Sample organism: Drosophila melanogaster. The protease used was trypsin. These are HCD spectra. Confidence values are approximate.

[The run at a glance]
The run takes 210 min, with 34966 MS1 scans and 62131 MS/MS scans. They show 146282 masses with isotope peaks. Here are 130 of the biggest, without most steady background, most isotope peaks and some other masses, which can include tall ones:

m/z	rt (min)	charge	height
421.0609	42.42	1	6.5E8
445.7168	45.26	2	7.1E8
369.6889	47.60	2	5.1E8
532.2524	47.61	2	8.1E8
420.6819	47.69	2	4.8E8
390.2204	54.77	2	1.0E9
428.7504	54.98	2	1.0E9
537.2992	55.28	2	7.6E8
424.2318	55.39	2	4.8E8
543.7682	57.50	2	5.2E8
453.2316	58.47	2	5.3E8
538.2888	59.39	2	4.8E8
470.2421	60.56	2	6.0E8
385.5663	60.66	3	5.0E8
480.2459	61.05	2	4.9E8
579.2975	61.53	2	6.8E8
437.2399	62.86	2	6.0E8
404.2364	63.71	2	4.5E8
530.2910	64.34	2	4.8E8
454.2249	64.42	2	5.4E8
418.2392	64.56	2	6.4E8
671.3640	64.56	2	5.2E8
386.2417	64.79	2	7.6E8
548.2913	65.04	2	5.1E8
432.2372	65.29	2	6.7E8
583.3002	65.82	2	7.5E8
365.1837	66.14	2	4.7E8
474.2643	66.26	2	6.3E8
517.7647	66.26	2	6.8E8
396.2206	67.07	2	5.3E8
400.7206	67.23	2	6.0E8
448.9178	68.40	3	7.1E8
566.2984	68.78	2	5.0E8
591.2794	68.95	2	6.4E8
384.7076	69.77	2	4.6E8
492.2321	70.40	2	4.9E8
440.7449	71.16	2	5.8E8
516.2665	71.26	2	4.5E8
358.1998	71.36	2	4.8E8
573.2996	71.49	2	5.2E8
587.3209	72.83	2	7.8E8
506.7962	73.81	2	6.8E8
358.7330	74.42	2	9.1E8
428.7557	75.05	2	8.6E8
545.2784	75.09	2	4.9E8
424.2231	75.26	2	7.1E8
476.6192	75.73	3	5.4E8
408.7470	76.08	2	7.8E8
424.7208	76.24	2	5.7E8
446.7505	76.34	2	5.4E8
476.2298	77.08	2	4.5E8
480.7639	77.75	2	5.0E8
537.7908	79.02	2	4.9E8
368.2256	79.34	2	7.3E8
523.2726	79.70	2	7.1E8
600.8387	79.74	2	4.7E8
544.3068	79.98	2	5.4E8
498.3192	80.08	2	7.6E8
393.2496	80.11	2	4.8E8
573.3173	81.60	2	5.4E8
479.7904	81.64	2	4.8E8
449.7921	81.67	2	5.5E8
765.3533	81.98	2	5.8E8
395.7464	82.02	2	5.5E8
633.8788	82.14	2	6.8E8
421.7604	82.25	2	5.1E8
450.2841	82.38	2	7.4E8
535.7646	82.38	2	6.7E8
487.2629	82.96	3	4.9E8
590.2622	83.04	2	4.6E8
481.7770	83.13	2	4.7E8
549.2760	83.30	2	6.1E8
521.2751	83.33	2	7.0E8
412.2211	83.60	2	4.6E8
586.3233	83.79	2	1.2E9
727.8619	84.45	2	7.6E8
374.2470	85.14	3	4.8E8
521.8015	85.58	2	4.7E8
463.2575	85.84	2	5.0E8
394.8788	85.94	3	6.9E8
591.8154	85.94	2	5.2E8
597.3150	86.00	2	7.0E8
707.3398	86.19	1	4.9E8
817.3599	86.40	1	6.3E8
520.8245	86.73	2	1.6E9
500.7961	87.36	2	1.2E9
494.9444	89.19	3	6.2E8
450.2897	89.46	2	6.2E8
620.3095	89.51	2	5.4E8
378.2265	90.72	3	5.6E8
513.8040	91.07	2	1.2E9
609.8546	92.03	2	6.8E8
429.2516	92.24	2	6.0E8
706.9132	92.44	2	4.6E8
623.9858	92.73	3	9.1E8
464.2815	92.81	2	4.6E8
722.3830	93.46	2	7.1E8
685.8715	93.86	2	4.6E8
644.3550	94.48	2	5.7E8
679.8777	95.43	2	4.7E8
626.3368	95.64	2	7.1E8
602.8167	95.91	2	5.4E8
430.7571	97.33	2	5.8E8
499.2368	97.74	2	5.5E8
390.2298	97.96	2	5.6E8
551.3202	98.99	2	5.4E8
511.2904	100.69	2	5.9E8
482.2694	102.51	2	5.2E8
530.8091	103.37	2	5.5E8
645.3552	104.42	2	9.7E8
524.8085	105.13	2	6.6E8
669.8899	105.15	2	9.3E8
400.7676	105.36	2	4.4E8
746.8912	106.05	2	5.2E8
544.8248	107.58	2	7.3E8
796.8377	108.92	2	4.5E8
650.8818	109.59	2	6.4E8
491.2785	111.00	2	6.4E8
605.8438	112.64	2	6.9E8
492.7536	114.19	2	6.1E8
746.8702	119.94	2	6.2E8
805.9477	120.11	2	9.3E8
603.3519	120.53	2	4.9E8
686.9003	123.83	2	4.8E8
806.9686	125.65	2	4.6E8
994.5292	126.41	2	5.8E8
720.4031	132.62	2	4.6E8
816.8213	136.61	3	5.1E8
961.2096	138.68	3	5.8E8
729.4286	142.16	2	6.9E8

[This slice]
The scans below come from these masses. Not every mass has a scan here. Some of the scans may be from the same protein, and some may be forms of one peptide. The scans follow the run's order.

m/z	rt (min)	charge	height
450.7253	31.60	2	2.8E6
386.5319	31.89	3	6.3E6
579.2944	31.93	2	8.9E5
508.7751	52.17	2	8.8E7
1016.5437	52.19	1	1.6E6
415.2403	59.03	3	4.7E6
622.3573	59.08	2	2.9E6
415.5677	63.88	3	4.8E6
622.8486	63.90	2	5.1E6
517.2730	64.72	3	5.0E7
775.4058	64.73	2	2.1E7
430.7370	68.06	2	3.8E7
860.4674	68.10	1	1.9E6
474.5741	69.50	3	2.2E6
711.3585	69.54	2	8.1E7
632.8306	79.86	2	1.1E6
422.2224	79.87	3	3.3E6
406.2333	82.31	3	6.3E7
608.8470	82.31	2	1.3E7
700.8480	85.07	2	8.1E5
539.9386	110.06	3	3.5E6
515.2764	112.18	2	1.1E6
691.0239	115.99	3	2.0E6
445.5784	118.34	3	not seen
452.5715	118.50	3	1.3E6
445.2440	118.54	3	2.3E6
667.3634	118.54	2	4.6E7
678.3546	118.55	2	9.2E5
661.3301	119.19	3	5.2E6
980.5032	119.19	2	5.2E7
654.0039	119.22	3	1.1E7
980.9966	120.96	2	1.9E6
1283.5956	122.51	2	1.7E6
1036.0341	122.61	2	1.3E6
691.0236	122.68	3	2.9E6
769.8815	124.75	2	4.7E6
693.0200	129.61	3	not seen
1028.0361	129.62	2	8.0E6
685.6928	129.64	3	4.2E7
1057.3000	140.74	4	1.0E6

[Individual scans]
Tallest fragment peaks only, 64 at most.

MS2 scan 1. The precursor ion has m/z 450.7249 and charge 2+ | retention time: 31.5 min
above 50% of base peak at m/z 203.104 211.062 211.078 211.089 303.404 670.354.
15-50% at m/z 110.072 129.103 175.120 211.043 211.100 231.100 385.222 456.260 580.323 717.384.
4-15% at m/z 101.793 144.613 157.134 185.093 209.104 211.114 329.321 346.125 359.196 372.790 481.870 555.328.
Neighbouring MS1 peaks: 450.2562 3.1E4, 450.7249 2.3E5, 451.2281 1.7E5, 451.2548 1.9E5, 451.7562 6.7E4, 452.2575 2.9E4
Ion assignments:
385.222,y3 +HTK
456.260,y4 +A
555.328,y5 +V
670.354,y6 +D
231.100,b2 +TE
346.125,b3 +D
129.103,y1-H2O
203.104,a2
110.072,Imm-H
Candidate: TEDVAHTK [98%]
Protein: Isocitrate dehydrogenase (NAD(+)) 3 non-catalytic subunit gamma, isoform A (Idh3g, Q8MT18)

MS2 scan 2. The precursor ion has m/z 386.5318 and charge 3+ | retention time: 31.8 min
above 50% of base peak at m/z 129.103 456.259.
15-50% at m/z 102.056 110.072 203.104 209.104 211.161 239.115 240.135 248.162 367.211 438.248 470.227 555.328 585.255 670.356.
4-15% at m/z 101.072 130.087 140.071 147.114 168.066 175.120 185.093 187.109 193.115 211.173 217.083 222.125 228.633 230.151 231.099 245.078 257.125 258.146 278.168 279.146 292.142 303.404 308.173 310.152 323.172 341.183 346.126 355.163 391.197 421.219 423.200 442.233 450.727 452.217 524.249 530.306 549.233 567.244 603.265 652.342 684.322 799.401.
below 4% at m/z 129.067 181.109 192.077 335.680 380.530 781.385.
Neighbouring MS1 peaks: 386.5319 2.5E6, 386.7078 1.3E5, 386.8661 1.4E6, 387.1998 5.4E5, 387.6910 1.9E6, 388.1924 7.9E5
Compared with scan 1, the neutral mass is about 257.14 Da heavier. Recurring here: scan 1's y4, y5 and y6. Shifted by that mass: scan 1's b3 to 603.265 (b5 here).
Ion assignments:
147.114,y1 +K
248.162,y2 +T
193.115,y3++ +H
456.259,y4 +A
228.633,y4++
555.328,y5 +V
278.168,y5++
670.356,y6 +D
335.680,y6++
799.401,y7 +E
450.727,y8++ +T
258.146,b2 +EK
603.265,b5 +TED
129.103,y1-H2O
130.087,y1-NH3
367.211,y3-H2O
438.248,y4-H2O
652.342,y6-H2O
781.385,y7-H2O
391.197,y7-H2O++
240.135,b2-H2O
341.183,b3-H2O
470.227,b4-H2O
585.255,b5-H2O
684.322,b6-H2O
102.056,a1
230.151,a2
380.530,precursor-H2O+++
181.109,int(AH-CO)
203.104,int(TE-CO)
209.104,int(AH)
217.083,int(ED-CO)
231.099,int(TE)
239.115,int(HT)
245.078,int(ED)
292.142,int(AHT-H2O)
308.173,int(VAH)
310.152,int(AHT)
346.126,int(TED)
423.200,int(DVAH)
110.072,Imm-H
Candidate: EKTEDVAHTK [99%]
Protein: Isocitrate dehydrogenase (NAD(+)) 3 non-catalytic subunit gamma, isoform A (Idh3g, Q8MT18)

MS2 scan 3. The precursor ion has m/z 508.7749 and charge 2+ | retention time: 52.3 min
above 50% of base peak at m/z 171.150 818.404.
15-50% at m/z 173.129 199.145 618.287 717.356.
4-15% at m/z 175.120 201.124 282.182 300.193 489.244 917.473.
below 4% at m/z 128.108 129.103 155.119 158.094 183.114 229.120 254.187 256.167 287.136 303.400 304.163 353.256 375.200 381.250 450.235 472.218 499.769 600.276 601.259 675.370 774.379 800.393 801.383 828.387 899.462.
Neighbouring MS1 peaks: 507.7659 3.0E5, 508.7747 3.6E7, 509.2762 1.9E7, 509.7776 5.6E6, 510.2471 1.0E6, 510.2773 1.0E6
Ion assignments:
175.120,y1 +R
304.163,y2 +E
375.200,y3 +A
489.244,y4 +N
618.287,y5 +E
717.356,y6 +V
818.404,y7 +T
917.473,y8 +V
199.145,b2 +VV
300.193,b3 +T
158.094,y1-NH3
287.136,y2-NH3
472.218,y4-NH3
600.276,y5-H2O
601.259,y5-NH3
800.393,y7-H2O
801.383,y7-NH3
899.462,y8-H2O
450.235,y8-H2O++
282.182,b3-H2O
381.250,b4-H2O
171.150,a2
499.769,precursor-H2O++
173.129,int(VT-CO)
183.114,int(VT-H2O)
201.124,int(VT)
229.120,int(VE)
Candidate: VVTVENAER [99%]
Protein: Isocitrate dehydrogenase (NAD(+)) 3 non-catalytic subunit gamma, isoform A (Idh3g, Q8MT18)

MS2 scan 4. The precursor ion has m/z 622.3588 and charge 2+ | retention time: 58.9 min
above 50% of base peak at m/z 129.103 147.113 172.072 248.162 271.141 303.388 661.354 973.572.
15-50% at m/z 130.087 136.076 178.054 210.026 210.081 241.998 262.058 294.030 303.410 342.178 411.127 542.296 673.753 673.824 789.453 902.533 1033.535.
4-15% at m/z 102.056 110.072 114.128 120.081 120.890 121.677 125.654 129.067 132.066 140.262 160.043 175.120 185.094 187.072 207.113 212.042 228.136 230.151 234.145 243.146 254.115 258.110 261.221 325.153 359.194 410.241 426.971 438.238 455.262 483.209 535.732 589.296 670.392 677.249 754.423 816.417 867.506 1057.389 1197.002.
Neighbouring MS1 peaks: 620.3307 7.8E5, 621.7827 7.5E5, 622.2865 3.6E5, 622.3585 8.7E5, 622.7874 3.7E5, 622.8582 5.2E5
Ion assignments:
147.113,y1 +K
248.162,y2 +T
661.354,y6
789.453,y7 +K
902.533,y8 +L
973.572,y9 +A
172.072,b2 +NG
271.141,b3 +V
342.178,b4 +A
455.262,b5 +L
754.423,b8 +KGN
867.506,b9 +I
129.103,y1-H2O
130.087,y1-NH3
230.151,y2-H2O
359.194,y3-H2O
254.115,b3-NH3
325.153,b4-NH3
438.238,b5-NH3
243.146,a3
228.136,int(NI)
102.056,Imm-E
Candidate: NGVALKGNIETK [99%]
Protein: Isocitrate dehydrogenase (NAD(+)) 3 non-catalytic subunit gamma, isoform A (Idh3g, Q8MT18)

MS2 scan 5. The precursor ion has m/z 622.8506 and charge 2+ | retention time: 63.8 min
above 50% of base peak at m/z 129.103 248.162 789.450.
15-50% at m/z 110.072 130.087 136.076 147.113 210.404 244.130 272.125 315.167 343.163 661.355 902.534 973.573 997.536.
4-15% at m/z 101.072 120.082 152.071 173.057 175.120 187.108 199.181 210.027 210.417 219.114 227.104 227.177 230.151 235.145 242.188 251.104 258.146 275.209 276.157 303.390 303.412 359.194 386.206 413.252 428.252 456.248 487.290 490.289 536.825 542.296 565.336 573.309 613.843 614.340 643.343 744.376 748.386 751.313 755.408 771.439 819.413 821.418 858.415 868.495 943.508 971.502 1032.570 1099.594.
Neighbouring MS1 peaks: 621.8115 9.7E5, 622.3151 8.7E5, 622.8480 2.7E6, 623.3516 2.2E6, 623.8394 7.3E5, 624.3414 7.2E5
Compared with scan 4, the neutral mass is about 0.98 Da heavier. The peaks in common include scan 4's y1, y2, y6, y7, y8 and y9. Moved by the same mass: that scan's b2 to 173.057, b3 to 272.125, b4 to 343.163, b5 to 456.248, b8 to 755.408.
Ion assignments:
147.113,y1 +K
248.162,y2 +T
490.289,y4 +IE
661.355,y6 +GN
789.450,y7 +K
902.534,y8 +L
973.573,y9 +A
487.290,y9++
536.825,y10++ +V
565.336,y11++ +G
173.057,b2 +N[Deamidated]G
272.125,b3 +V
343.163,b4 +A
456.248,b5 +L
755.408,b8 +KGN
868.495,b9 +I
997.536,b10 +E
129.103,y1-H2O
130.087,y1-NH3
230.151,y2-H2O
359.194,y3-H2O
643.343,y6-H2O
771.439,y7-H2O
244.130,a3
315.167,a4
428.252,a5
613.843,precursor-H2O++
614.340,precursor-NH3++
242.188,int(LK)
413.252,int(LKGN)
Candidate: N[Deamidated]GVALKGNIETK [99%]
Protein: Isocitrate dehydrogenase (NAD(+)) 3 non-catalytic subunit gamma, isoform A (Idh3g, Q8MT18)

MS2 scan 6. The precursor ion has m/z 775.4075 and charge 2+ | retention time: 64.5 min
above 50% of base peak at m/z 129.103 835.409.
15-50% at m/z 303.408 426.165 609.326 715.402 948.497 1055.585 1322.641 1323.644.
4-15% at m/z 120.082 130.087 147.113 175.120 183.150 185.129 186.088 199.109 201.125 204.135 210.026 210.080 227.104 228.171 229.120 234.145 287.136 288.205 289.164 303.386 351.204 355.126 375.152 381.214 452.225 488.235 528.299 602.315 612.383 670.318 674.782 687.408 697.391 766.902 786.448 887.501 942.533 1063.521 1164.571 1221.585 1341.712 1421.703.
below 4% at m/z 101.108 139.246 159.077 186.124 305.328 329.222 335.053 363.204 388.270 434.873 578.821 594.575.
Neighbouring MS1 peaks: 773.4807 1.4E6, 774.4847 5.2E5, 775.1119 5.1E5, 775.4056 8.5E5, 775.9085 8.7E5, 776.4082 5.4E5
Ion assignments:
175.120,y1 +R
289.164,y3 +GG
452.225,y4 +Y
835.409,y8
948.497,y9 +I
1063.521,y10 +D
1164.571,y11 +T
1221.585,y12 +G
1322.641,y13 +T
1421.703,y14 +V
228.171,b2 +KV
329.222,b3 +T
602.315,b6 +GTD
715.402,b7 +I
697.391,b7-H2O
101.108,a1
687.408,a7
766.902,precursor-NH3++
287.136,int(SAQ)
375.152,int(TGTD)
1323.644,y13 M+1
Candidate: KVTGTDIPSAQYGGR [99%]
Protein: Isocitrate dehydrogenase (NAD(+)) 3 non-catalytic subunit gamma, isoform A (Idh3g, Q8MT18)

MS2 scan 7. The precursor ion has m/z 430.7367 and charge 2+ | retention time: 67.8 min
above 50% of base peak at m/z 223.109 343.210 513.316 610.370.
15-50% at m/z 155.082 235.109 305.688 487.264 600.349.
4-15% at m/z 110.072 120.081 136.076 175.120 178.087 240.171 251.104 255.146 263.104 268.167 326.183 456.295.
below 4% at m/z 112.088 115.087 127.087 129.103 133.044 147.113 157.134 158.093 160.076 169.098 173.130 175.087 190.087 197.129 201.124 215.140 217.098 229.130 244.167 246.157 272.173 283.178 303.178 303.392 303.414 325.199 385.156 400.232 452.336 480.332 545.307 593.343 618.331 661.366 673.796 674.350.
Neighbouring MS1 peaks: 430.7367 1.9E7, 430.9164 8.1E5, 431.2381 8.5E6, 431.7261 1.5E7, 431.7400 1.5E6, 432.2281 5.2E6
Ion assignments:
175.120,y1 +R
246.157,y2 +A
343.210,y3 +P
456.295,y4 +I
513.316,y5 +G
610.370,y6 +P
305.688,y6++
251.104,b2 +SY
158.093,y1-NH3
229.130,y2-NH3
325.199,y3-H2O
326.183,y3-NH3
593.343,y6-NH3
223.109,a2
127.087,int(PG-CO)
155.082,int(PG)
169.098,int(PA)
268.167,int(PGI)
112.088,Imm-R-NH3
136.076,Imm-Y
Candidate: SYPGIPAR [99%]
Protein: Isocitrate dehydrogenase (NAD(+)) 3 non-catalytic subunit gamma, isoform A (Idh3g, Q8MT18)

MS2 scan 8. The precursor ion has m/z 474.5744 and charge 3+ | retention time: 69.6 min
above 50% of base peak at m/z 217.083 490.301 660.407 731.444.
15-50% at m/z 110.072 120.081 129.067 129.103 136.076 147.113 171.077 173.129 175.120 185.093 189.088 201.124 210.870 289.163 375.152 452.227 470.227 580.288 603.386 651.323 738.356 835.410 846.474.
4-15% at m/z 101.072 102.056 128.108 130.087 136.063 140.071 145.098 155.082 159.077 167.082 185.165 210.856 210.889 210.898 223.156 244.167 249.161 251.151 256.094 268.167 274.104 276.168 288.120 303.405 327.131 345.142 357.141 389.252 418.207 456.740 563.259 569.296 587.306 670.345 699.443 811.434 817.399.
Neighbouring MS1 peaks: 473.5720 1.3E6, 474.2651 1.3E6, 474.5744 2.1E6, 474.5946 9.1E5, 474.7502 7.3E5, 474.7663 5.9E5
Compared with scan 6, the neutral mass is about 128.10 Da lighter. Recurring here: scan 6's y1, y3, y4 and y8. Moved by the same mass: scan 6's b3 to 201.124 (b2 here), b7 to 587.306 (b6 here).
Ion assignments:
175.120,y1 +R
289.163,y3 +GG
452.227,y4 +Y
580.288,y5 +Q
651.323,y6 +A
738.356,y7 +S
835.410,y8 +P
418.207,y8++
201.124,b2 +VT
587.306,b6
563.259,y5-NH3
817.399,y8-H2O
569.296,b6-H2O
173.129,a2
256.094,int(GTD-H2O)
274.104,int(GTD)
375.152,int(TGTD)
101.072,Imm-Q
136.076,Imm-Y
Candidate: VTGTDIPSAQYGGR [99%]
Protein: Isocitrate dehydrogenase (NAD(+)) 3 non-catalytic subunit gamma, isoform A (Idh3g, Q8MT18)

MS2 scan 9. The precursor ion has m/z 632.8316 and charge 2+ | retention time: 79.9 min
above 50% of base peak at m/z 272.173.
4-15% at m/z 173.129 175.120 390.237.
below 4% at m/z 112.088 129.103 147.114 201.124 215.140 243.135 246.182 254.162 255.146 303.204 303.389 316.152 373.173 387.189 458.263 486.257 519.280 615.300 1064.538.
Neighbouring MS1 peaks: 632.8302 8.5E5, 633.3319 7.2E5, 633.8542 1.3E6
Ion assignments:
147.114,y1 +K
246.182,y2 +V
1064.538,y9
201.124,b2 +SL
316.152,b3 +D
387.189,b4 +A
129.103,y1-H2O
173.129,a2
Candidate: SLDAEFQEVVK [85%]
Protein: RNA helicase (fs(1)Yb, A0A075BLM7)

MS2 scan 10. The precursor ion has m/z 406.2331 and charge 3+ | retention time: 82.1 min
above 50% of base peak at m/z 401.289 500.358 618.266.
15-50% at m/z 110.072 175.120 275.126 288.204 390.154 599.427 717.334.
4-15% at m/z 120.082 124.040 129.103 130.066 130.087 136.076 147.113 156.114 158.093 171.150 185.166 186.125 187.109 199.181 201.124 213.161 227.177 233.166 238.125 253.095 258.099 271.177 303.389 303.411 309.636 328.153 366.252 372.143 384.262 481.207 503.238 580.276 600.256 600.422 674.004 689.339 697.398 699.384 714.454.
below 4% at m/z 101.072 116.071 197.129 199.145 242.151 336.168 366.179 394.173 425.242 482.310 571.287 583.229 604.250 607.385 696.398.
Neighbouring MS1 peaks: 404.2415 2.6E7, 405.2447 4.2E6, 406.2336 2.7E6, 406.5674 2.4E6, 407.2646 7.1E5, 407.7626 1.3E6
Ion assignments:
175.120,y1 +R
288.204,y2 +I
401.289,y3 +L
500.358,y4 +V
599.427,y5 +V
714.454,y6 +D
275.126,b2 +HH
390.154,b3 +D
503.238,b4 +I
618.266,b5 +D
309.636,b5++
717.334,b6 +V
158.093,y1-NH3
271.177,y2-NH3
384.262,y3-NH3
372.143,b3-H2O
600.256,b5-H2O
689.339,a6
171.150,int(VV-CO)
185.166,int(VL-CO)
199.145,int(VV)
199.181,int(LI-CO)
213.161,int(VL)
227.177,int(LI)
253.095,int(HD)
366.179,int(HDI)
481.207,int(HDID)
110.072,Imm-H
Candidate: HHDIDVVLIR [99%]
Protein: Isocitrate dehydrogenase (NAD(+)) 3 non-catalytic subunit gamma, isoform A (Idh3g, Q8MT18)

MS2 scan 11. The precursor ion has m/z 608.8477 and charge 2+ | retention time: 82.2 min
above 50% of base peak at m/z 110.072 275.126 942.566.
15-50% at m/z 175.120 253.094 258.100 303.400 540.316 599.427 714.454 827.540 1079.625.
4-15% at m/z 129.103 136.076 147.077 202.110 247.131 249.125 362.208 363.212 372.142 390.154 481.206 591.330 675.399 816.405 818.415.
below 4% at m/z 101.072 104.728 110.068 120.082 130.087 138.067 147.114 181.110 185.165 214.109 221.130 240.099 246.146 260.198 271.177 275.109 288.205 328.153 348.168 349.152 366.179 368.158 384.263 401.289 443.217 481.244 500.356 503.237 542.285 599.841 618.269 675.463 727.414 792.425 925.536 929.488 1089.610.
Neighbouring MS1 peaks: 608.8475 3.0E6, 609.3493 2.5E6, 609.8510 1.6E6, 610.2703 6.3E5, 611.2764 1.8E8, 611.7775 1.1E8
The same neutral mass as scan 10, at another charge and at about the same time. Shared peaks include that scan's b4, b5, y1, y2, y3, y4, y5 and y6.
Ion assignments:
175.120,y1 +R
288.205,y2 +I
401.289,y3 +L
500.356,y4 +V
599.427,y5 +V
714.454,y6 +D
827.540,y7 +I
942.566,y8 +D
1079.625,y9 +H
540.316,y9++
275.126,b2 +HH
390.154,b3 +D
503.237,b4 +I
618.269,b5 +D
816.405,b7 +VV
929.488,b8 +L
271.177,y2-NH3
384.263,y3-NH3
925.536,y8-NH3
372.142,b3-H2O
247.131,a2
599.841,precursor-H2O++
253.094,int(HD)
366.179,int(HDI)
443.217,int(DIDV)
481.206,int(HDID)
110.072,Imm-H
Candidate: HHDIDVVLIR [99%]
Protein: Isocitrate dehydrogenase (NAD(+)) 3 non-catalytic subunit gamma, isoform A (Idh3g, Q8MT18)

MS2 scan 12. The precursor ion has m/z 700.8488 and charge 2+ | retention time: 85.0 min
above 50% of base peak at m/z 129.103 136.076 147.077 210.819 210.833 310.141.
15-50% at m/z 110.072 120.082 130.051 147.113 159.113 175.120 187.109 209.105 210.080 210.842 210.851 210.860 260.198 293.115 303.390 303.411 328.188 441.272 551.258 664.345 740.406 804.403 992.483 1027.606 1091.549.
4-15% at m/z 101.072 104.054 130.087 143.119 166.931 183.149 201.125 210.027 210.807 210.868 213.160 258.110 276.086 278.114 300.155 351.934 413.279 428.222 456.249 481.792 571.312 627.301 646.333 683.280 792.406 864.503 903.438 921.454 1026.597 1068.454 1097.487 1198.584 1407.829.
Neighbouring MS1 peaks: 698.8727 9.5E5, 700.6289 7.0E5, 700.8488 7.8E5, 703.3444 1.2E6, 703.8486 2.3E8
Ion assignments:
147.077,y1 +Q
310.141,y2 +Y
551.258,b5
664.345,b6 +I
792.406,b7 +Q
921.454,b8 +E
992.483,b9 +A
1091.549,b10 +V
130.051,y1-NH3
293.115,y2-NH3
646.333,b6-H2O
903.438,b8-H2O
300.155,int(EAV)
101.072,Imm-Q
110.072,Imm-H
136.076,Imm-Y
Candidate: EHANVIQEAVYQ [80%] / HEANVIQEAVYQ [15%]
The peaks leave doubt about the order of one residue pair.
Protein: Isocitrate dehydrogenase (NAD(+)) 3 non-catalytic subunit gamma, isoform A (Idh3g, Q8MT18), if the peptide is right

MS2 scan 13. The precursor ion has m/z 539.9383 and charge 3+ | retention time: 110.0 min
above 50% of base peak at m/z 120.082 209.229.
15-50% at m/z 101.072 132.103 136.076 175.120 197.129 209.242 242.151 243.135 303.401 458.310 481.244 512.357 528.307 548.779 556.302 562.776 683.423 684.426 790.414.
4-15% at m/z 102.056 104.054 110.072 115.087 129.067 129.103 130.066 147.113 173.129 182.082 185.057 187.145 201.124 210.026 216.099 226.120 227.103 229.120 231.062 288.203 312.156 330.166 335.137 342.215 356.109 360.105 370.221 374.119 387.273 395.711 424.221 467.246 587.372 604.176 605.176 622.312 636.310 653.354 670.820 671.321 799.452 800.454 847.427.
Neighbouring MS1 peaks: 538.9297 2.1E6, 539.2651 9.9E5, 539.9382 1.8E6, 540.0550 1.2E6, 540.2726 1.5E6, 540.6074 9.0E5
Ion assignments:
132.103,y1 +I
370.221,b3 +RVN
556.302,b4 +W
653.354,b5 +P
790.414,b6 +H
395.711,b6++
424.221,b7++ +G
481.244,b8++ +N
562.776,b9++ +Y
636.310,b10++ +F
242.151,y2-H2O
243.135,y2-NH3
330.166,y3-NH3
670.820,b11-H2O++
528.307,a4
335.137,int(GNY)
101.072,Imm-Q
110.072,Imm-H
120.082,Imm-F
136.076,Imm-Y
671.321,b11-H2O++ M+1
Candidate: RVNWPHGNYFSQI [99%]
Protein: Isocitrate dehydrogenase (NAD(+)) 3 non-catalytic subunit gamma, isoform A (Idh3g, Q8MT18)

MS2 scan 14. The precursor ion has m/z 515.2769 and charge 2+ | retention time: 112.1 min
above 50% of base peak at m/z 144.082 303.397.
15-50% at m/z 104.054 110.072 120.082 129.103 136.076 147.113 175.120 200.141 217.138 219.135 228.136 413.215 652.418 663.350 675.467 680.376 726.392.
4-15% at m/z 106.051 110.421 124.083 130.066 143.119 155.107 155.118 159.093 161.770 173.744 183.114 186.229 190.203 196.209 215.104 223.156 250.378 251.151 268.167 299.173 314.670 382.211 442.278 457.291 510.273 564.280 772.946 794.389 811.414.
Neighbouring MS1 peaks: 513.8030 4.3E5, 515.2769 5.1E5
Ion assignments:
106.051,y1 +S
219.135,y2 +I
228.136,b2 +NI
299.173,b3 +A
413.215,b4 +N
510.273,b5 +P
680.376,b7 +VA
811.414,b8 +M
663.350,b7-NH3
794.389,b8-NH3
200.141,a2
268.167,int(PVA)
382.211,int(ANPV)
104.054,Imm-M
Candidate: NIANPVAMIS [99%]
Protein: Isocitrate dehydrogenase (NAD(+)) 3 non-catalytic subunit gamma, isoform A (Idh3g, Q8MT18)

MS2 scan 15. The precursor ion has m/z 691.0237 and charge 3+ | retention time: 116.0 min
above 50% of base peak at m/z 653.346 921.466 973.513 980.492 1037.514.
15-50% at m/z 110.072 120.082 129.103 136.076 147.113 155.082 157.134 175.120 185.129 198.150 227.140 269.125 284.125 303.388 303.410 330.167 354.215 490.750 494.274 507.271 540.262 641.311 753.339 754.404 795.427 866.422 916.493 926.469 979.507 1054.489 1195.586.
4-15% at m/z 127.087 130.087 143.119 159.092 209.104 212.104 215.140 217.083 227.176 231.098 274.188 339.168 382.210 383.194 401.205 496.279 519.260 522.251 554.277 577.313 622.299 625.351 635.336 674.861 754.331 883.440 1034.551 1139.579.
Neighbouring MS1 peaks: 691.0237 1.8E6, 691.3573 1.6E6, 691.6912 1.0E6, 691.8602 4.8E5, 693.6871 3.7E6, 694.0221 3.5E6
Ion assignments:
175.120,y1 +R
274.188,y2 +V
494.274,y4 +GY
641.311,y5 +M[Oxidation]
883.440,y7 +EL
980.492,y8 +P
490.750,y8++
1037.514,y9 +G
519.260,y9++
209.104,b2 +HA
540.262,b5 +VTM
653.346,b6 +L
921.466,b10
1034.551,b11 +I
577.313,y5-CH4SO
916.493,y8-CH4SO
973.513,y9-CH4SO
522.251,b5-H2O
635.336,b6-H2O
625.351,a6
127.087,int(PG-CO)
155.082,int(PG)
212.104,int(PGG)
269.125,int(PGGG)
284.125,int(GPE)
382.210,int(PGGGI)
110.072,Imm-H
136.076,Imm-Y
Candidate: HAVTMLPGGGIGPELM[Oxidation]GYVR [99%]
Protein: Isocitrate dehydrogenase (NAD(+)) 3 non-catalytic subunit gamma, isoform A (Idh3g, Q8MT18)

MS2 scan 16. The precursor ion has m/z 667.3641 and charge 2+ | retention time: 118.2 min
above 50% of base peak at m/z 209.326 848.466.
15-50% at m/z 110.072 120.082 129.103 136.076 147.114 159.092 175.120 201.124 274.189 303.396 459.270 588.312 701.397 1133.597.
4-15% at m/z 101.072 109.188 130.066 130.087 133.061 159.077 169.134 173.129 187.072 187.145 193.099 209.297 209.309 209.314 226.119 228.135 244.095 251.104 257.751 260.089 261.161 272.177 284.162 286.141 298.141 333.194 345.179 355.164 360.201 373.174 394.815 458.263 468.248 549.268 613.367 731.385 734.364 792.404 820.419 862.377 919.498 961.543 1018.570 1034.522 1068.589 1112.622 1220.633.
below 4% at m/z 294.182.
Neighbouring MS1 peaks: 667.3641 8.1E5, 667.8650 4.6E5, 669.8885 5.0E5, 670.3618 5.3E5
Ion assignments:
175.120,y1 +R
360.201,y3 +AN
459.270,y4 +V
588.312,y5 +E
701.397,y6 +L
848.466,y7 +F
961.543,y8 +L
1018.570,y9 +G
1133.597,y10 +D
1220.633,y11 +S
201.124,b2 +LS
373.174,b4 +DG
298.141,b3-H2O
355.164,b4-H2O
468.248,b5-H2O
173.129,a2
345.179,a4
260.089,int(SDG)
286.141,int(DGL)
120.082,Imm-F
Candidate: LSDGLFLEVANR [99%]
Protein: Isocitrate dehydrogenase (NAD(+)) 3 non-catalytic subunit gamma, isoform A (Idh3g, Q8MT18)

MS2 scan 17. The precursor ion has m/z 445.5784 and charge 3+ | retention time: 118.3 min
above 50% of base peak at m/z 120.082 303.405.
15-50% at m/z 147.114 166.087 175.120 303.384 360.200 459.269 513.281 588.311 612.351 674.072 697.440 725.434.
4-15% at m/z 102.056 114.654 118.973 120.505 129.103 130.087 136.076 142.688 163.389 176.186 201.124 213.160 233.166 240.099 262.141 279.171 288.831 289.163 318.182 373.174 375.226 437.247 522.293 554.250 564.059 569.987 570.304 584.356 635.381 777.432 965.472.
Ion assignments:
175.120,y1 +R
289.163,y2 +N
360.200,y3 +A
459.269,y4 +V
588.311,y5 +E
201.124,b2 +LS
373.174,b4 +DG
570.304,y5-H2O
318.182,int(GLF)
102.056,Imm-E
120.082,Imm-F
Candidate: LSDGLFLEVANR via the M+1 peak [99%]
Protein: Isocitrate dehydrogenase (NAD(+)) 3 non-catalytic subunit gamma, isoform A (Idh3g, Q8MT18)

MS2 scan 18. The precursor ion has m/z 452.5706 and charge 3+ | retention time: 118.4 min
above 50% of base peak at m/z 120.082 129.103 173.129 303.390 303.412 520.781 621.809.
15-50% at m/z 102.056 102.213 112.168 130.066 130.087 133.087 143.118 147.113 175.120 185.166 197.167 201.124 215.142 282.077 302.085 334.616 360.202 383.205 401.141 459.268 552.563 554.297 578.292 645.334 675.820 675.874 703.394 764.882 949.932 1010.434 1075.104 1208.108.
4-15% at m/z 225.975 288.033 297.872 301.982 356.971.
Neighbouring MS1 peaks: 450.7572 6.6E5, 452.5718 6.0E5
Compared with scan 16, the neutral mass is about 21.98 Da heavier. The peaks in common include that scan's b2, y1, y3 and y4.
Ion assignments:
175.120,y1 +R
360.202,y3 +AN
459.268,y4 +V
520.781,y9++
578.292,y10++ +D
621.809,y11++ +S
201.124,b2 +LS
173.129,a2
120.082,Imm-F
Candidate: LSDGLFLEVANR plus a sodium ion in place of a proton (+21.982 Da), site not determined [90%]
Protein: Isocitrate dehydrogenase (NAD(+)) 3 non-catalytic subunit gamma, isoform A (Idh3g, Q8MT18)

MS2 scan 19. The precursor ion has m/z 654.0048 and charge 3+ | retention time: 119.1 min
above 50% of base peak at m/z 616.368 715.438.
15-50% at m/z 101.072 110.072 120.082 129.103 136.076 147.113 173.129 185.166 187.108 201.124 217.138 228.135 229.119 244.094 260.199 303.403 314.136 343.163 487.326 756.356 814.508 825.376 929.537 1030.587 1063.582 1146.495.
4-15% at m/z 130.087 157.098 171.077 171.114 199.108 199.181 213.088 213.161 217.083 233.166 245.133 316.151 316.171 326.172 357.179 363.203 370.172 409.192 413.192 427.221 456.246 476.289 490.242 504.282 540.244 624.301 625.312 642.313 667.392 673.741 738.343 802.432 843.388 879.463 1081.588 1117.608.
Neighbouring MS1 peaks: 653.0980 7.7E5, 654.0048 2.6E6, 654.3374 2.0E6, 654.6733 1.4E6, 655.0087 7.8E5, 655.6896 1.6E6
Ion assignments:
147.113,y1 +K
260.199,y2 +L
487.326,y4 +NI
616.368,y5 +E
715.438,y6 +V
814.508,y7 +V
929.537,y8 +D
1030.587,y9 +T
1117.608,y10 +S
199.108,b2 +TP
314.136,b3 +D
427.221,b4 +I
642.313,b7 +GGT
756.356,b8 +N
843.388,b9 +S
1146.495,b12 +STD
129.103,y1-H2O
130.087,y1-NH3
624.301,b7-H2O
738.343,b8-H2O
825.376,b9-H2O
171.114,a2
201.124,int(DI-CO)
213.088,int(PD)
217.083,int(TD)
228.135,int(NI)
229.119,int(DI)
244.094,int(EN)
316.151,int(TDV)
326.172,int(PDI)
343.163,int(VEN)
357.179,int(ENI)
456.246,int(VENI)
Candidate: TPDIGGTNSSTDVVENILK [98%]
Protein: Isocitrate dehydrogenase (NAD(+)) 3 non-catalytic subunit gamma, isoform A (Idh3g, Q8MT18)

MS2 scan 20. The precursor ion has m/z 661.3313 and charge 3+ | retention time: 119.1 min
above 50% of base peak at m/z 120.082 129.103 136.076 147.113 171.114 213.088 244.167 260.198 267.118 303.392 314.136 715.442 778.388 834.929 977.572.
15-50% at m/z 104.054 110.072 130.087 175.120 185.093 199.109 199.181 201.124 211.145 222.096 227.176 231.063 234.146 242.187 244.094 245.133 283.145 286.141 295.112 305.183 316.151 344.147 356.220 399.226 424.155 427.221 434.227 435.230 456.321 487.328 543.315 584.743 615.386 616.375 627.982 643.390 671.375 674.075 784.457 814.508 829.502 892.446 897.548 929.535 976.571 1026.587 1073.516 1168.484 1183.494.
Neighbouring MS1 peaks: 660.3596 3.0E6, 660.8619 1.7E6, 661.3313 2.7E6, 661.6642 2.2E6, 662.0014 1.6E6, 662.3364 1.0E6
Compared with scan 19, this peptide measures about 21.98 Da heavier. Shared peaks include scan 19's b3, b4, y1, y2, y4, y5, y6 and y7. Moved by the same mass: scan 19's b12 to 1168.484.
Ion assignments:
147.113,y1 +K
260.198,y2 +L
487.328,y4 +NI
244.167,y4++
616.375,y5 +E
715.442,y6 +V
814.508,y7 +V
778.388,y15++
834.929,y16++ +I
892.446,y17++ +D
199.109,b2 +TP
314.136,b3 +D
427.221,b4 +I
1168.484,b12
129.103,y1-H2O
130.087,y1-NH3
242.187,y2-H2O
171.114,a2
286.141,a3
399.226,a4
Candidate: TPDIGGTNSSTDVVENILK with a sodium ion in place of a proton (+21.982 Da) (unlocalised) [90%]
Protein: Isocitrate dehydrogenase (NAD(+)) 3 non-catalytic subunit gamma, isoform A (Idh3g, Q8MT18)

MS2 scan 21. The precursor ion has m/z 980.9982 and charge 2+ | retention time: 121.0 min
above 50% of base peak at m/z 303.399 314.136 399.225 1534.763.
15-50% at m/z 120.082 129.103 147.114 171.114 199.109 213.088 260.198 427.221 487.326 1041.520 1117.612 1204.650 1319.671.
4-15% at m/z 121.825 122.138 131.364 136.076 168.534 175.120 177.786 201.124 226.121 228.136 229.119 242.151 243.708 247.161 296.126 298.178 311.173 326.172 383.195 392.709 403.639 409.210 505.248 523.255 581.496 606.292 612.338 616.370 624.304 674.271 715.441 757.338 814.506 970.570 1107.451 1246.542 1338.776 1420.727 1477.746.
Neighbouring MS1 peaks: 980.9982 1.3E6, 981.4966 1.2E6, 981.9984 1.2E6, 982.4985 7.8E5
Compared with scan 19, the neutral mass is about 0.99 Da heavier. Recurring here: scan 19's b4, y1, y2, y4, y5, y6, y7 and y10. Moved by the same mass: that scan's b8 to 757.338.
Ion assignments:
147.114,y1 +K
260.198,y2 +L
487.326,y4 +NI
616.370,y5 +E
715.441,y6 +V
814.506,y7 +V
1117.612,y10 +STD
1204.650,y11 +S
1319.671,y12 +N[Deamidated]
1420.727,y13 +T
1477.746,y14 +G
1534.763,y15 +G
199.109,b2 +TP
314.136,b3 +D
427.221,b4 +I
757.338,b8
1246.542,b13
129.103,y1-H2O
296.126,b3-H2O
409.210,b4-H2O
523.255,b6-H2O
624.304,b7-H2O
171.114,a2
399.225,a4
201.124,int(DI-CO)
213.088,int(PD)
228.136,int(NI)
229.119,int(DI)
326.172,int(PDI)
383.195,int(PDIG)
Candidate: TPDIGGTN[Deamidated]SSTDVVENILK [99%]
Protein: Isocitrate dehydrogenase (NAD(+)) 3 non-catalytic subunit gamma, isoform A (Idh3g, Q8MT18)

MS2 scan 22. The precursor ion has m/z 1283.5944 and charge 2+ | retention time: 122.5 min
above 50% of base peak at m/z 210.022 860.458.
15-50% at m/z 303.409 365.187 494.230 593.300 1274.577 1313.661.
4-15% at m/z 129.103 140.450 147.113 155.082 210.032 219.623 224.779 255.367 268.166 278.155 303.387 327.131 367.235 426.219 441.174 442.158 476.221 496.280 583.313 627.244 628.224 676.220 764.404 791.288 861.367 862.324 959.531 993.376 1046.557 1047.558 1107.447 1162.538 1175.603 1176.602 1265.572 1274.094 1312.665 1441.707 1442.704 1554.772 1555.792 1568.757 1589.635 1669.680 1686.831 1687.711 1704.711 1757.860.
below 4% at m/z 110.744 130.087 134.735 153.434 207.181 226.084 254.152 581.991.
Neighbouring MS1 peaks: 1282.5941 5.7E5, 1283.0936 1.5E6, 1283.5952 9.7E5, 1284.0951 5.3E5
Ion assignments:
147.113,y1 +K
278.155,y2 +M
365.187,y3 +S
494.230,y4 +E
593.300,y5 +V
860.458,y8 +PGI
959.531,y9 +V
1046.557,y10 +S
1175.603,y11 +E
1312.665,y12 +H
1441.707,y13 +E
1704.711,b15
129.103,y1-H2O
130.087,y1-NH3
476.221,y4-H2O
226.084,b2-NH3
327.131,b3-NH3
441.174,b4-H2O
442.158,b4-NH3
627.244,b6-H2O
628.224,b6-NH3
791.288,b7-NH3
862.324,b8-NH3
993.376,b9-NH3
1687.711,b15-NH3
155.082,int(PG)
254.152,int(VPG)
268.166,int(PGI)
367.235,int(VPGI)
496.280,int(PGIVE)
583.313,int(PGIVES)
1047.558,y10 M+1
1176.602,y11 M+1
1313.661,y12 M+1
1442.704,y13 M+1
Candidate: QNTDGEYAMLEHESVPGIVESMK via the M+2 peak [99%]
Protein: Isocitrate dehydrogenase (NAD(+)) 3 non-catalytic subunit gamma, isoform A (Idh3g, Q8MT18)

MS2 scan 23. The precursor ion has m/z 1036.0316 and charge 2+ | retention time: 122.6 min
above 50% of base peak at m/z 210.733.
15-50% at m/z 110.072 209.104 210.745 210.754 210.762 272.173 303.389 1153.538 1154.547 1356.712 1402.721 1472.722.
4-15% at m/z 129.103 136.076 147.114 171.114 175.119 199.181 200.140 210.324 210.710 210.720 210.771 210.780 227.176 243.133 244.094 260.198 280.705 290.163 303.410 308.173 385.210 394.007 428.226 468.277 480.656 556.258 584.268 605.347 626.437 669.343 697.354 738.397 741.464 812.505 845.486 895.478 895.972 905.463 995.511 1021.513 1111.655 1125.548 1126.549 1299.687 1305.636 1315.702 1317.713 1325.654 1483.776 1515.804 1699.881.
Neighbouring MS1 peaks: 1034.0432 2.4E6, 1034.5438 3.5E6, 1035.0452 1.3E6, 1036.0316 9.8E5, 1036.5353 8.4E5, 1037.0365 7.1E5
Ion assignments:
175.119,y1 +R
738.397,y6
1021.513,y9 +GPE
1402.721,y14
1515.804,y15 +L
209.104,b2 +HA
308.173,b3 +V
556.258,b5 +TM[Oxidation]
669.343,b6 +L
1699.881,y17-CH4SO
290.163,b3-H2O
605.347,b6-CH4SO
110.072,Imm-H
136.076,Imm-Y
Candidate: HAVTM[Oxidation]LPGGGIGPELMGYVR [90%]
Protein: Isocitrate dehydrogenase (NAD(+)) 3 non-catalytic subunit gamma, isoform A (Idh3g, Q8MT18)

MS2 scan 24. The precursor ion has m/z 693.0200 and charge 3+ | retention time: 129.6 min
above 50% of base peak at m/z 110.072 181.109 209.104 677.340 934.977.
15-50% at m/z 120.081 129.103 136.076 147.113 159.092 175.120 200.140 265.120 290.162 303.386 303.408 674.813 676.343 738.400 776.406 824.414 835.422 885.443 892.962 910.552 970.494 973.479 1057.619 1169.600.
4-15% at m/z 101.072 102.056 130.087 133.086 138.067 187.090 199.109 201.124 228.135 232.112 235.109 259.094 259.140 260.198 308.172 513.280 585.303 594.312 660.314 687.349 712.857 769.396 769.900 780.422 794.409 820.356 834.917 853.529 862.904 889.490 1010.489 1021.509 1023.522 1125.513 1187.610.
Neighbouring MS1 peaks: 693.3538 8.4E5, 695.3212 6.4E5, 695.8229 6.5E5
Ion assignments:
175.120,y1 +R
738.400,y6
712.857,y14++
769.396,y15++ +L
834.917,y16++ +M
885.443,y17++ +T
934.977,y18++ +V
970.494,y19++ +A
209.104,b2 +HA
308.172,b3 +V
290.162,b3-H2O
181.109,a2
687.349,precursor-NH3+++
201.124,int(VT)
228.135,int(GGI)
265.120,int(E[Cation:Na]L)
110.072,Imm-H
136.076,Imm-Y
769.900,y15++ M+1
835.422,y16++ M+1
Candidate: HAVTMLPGGGIGPELMGYVR with a sodium ion in place of a proton (+21.982 Da); the site is not settled [40%]
Protein: Isocitrate dehydrogenase (NAD(+)) 3 non-catalytic subunit gamma, isoform A (Idh3g, Q8MT18), if the peptide is right

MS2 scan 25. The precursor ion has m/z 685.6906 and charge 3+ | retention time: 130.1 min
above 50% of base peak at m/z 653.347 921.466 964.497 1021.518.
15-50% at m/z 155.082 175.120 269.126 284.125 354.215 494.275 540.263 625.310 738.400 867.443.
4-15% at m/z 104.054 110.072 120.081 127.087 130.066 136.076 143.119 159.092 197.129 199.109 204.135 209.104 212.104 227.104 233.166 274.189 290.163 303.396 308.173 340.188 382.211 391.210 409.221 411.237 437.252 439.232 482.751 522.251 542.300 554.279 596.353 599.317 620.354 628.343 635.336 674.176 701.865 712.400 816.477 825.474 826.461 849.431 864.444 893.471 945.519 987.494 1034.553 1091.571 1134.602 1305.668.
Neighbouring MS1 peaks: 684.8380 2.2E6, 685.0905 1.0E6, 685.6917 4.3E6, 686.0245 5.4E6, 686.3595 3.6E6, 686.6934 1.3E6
Against scan 23, this peptide measures about 16.00 Da lighter. The peaks in common include scan 23's b2, b3, y1, y6 and y9. Shifted by that mass: that scan's b5 to 540.263, b6 to 653.347.
Ion assignments:
175.120,y1 +R
274.189,y2 +V
437.252,y3 +Y
494.275,y4 +G
625.310,y5 +M
738.400,y6 +L
867.443,y7 +E
964.497,y8 +P
482.751,y8++
1021.518,y9 +G
1134.602,y10 +I
1305.668,y13 +GGG
701.865,y14++ +P
209.104,b2 +HA
308.173,b3 +V
409.221,b4 +T
540.263,b5 +M
653.347,b6 +L
864.444,b9 +PGG
921.466,b10 +G
1034.553,b11 +I
1091.571,b12 +G
849.431,y7-H2O
290.163,b3-H2O
391.210,b4-H2O
522.251,b5-H2O
635.336,b6-H2O
893.471,a10
127.087,int(PG-CO)
155.082,int(PG)
199.109,int(PE-CO)
212.104,int(PGG)
227.104,int(PE)
269.126,int(PGGG)
284.125,int(GPE)
340.188,int(PEL)
382.211,int(PGGGI)
439.232,int(PGGGIG)
104.054,Imm-M
110.072,Imm-H
136.076,Imm-Y
Candidate: HAVTMLPGGGIGPELMGYVR [99%]
Protein: Isocitrate dehydrogenase (NAD(+)) 3 non-catalytic subunit gamma, isoform A (Idh3g, Q8MT18)

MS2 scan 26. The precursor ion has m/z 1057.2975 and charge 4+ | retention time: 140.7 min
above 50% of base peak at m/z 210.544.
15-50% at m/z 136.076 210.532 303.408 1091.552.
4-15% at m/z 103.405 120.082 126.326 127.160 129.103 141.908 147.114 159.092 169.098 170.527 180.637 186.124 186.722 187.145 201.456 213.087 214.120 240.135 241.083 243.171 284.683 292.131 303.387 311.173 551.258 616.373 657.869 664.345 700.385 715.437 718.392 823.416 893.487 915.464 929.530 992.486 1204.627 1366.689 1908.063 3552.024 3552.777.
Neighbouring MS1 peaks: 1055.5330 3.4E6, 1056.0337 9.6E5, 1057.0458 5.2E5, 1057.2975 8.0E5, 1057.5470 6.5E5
Ion assignments:
147.114,y1 +K
187.145,y3++ +IL
616.373,y5 +EN
715.437,y6 +V
929.530,y8 +DV
551.258,b5
664.345,b6 +I
992.486,b9 +QEA
1091.552,b10 +V
129.103,y1-H2O
243.171,y2-NH3
136.076,Imm-Y
Candidate: EHANVIQEAVYQTIVNDAIRTPDIGGTNSSTDVVENILK via the M+2 peak [75%] / EHANVIQEAVYQTIVN[Deamidated]DAIRTPDIGGTNSSTDVVENILK via the M+1 peak [5%] / EHANVIQEAVYQTIVNDAIRTPDIGGTN[Deamidated]SSTDVVENILK via the M+1 peak [5%]
The 1 Da shift has two readings: isotope or deamidation.
Protein: Isocitrate dehydrogenase (NAD(+)) 3 non-catalytic subunit gamma, isoform A (Idh3g, Q8MT18)

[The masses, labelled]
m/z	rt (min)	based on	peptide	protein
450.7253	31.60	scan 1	TEDVAHTK	Idh3g
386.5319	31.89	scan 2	EKTEDVAHTK	Idh3g
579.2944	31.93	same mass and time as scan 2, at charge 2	EKTEDVAHTK	Idh3g
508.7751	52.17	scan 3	VVTVENAER	Idh3g
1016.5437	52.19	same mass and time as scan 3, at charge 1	VVTVENAER	Idh3g
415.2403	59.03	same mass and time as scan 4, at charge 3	NGVALKGNIETK	Idh3g
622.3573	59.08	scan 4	NGVALKGNIETK	Idh3g
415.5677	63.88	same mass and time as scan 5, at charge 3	N[Deamidated]GVALKGNIETK	Idh3g
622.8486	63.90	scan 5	N[Deamidated]GVALKGNIETK	Idh3g
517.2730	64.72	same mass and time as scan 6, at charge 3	KVTGTDIPSAQYGGR	Idh3g
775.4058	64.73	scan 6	KVTGTDIPSAQYGGR	Idh3g
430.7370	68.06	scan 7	SYPGIPAR	Idh3g
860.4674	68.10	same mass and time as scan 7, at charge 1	SYPGIPAR	Idh3g
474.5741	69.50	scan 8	VTGTDIPSAQYGGR	Idh3g
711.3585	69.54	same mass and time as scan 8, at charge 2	VTGTDIPSAQYGGR	Idh3g
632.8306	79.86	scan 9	SLDAEFQEVVK	fs(1)Yb
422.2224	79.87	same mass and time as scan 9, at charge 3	SLDAEFQEVVK	fs(1)Yb
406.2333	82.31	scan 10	HHDIDVVLIR	Idh3g
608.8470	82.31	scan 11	HHDIDVVLIR	Idh3g
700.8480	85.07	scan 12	EHANVIQEAVYQ (uncertain)	Idh3g, if the peptide is right
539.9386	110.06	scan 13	RVNWPHGNYFSQI	Idh3g
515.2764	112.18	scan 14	NIANPVAMIS	Idh3g
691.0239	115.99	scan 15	HAVTMLPGGGIGPELM[Oxidation]GYVR	Idh3g
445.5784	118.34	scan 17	LSDGLFLEVANR via the M+1 peak	Idh3g
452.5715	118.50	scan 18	LSDGLFLEVANR, carrying a sodium ion in place of a proton (+21.982 Da) at an undetermined site	Idh3g
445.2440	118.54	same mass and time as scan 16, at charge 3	LSDGLFLEVANR	Idh3g
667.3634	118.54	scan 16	LSDGLFLEVANR	Idh3g
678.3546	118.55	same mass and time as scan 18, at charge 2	LSDGLFLEVANR plus a sodium ion in place of a proton (+21.982 Da), site not determined	Idh3g
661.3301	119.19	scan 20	TPDIGGTNSSTDVVENILK + a sodium ion in place of a proton (+21.982 Da) (site open)	Idh3g
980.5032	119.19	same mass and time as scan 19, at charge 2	TPDIGGTNSSTDVVENILK	Idh3g
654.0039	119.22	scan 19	TPDIGGTNSSTDVVENILK	Idh3g
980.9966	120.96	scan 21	TPDIGGTN[Deamidated]SSTDVVENILK	Idh3g
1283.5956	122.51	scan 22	QNTDGEYAMLEHESVPGIVESMK via the M+2 peak	Idh3g
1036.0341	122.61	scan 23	HAVTM[Oxidation]LPGGGIGPELMGYVR	Idh3g
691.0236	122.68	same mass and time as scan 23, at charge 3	HAVTM[Oxidation]LPGGGIGPELMGYVR	Idh3g
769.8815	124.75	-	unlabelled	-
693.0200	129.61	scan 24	HAVTMLPGGGIGPELMGYVR with a sodium ion in place of a proton (+21.982 Da); the site is not settled (only a guess)	Idh3g, if the peptide is right
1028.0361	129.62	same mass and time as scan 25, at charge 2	HAVTMLPGGGIGPELMGYVR	Idh3g
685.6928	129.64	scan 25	HAVTMLPGGGIGPELMGYVR	Idh3g
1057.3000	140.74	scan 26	EHANVIQEAVYQTIVNDAIRTPDIGGTNSSTDVVENILK via the M+2 peak (uncertain)	Idh3g

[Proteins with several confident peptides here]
- Scans 1, 2, 3, 4, 5, 6, 7, 8, 10, 11, 13, 14, 15, 16, 17, 18, 19, 20, 21, 22, 23, 25 and 26: 15 peptides of Isocitrate dehydrogenase (NAD(+)) 3 non-catalytic subunit gamma, isoform A (Idh3g, Q8MT18). These scans cover residues 28-37, 43-77, 114-125, 153-202, 230-241, 324-333, 346-384 and 390-402 of its 402 residues. Scans 12 and 24 may belong here too.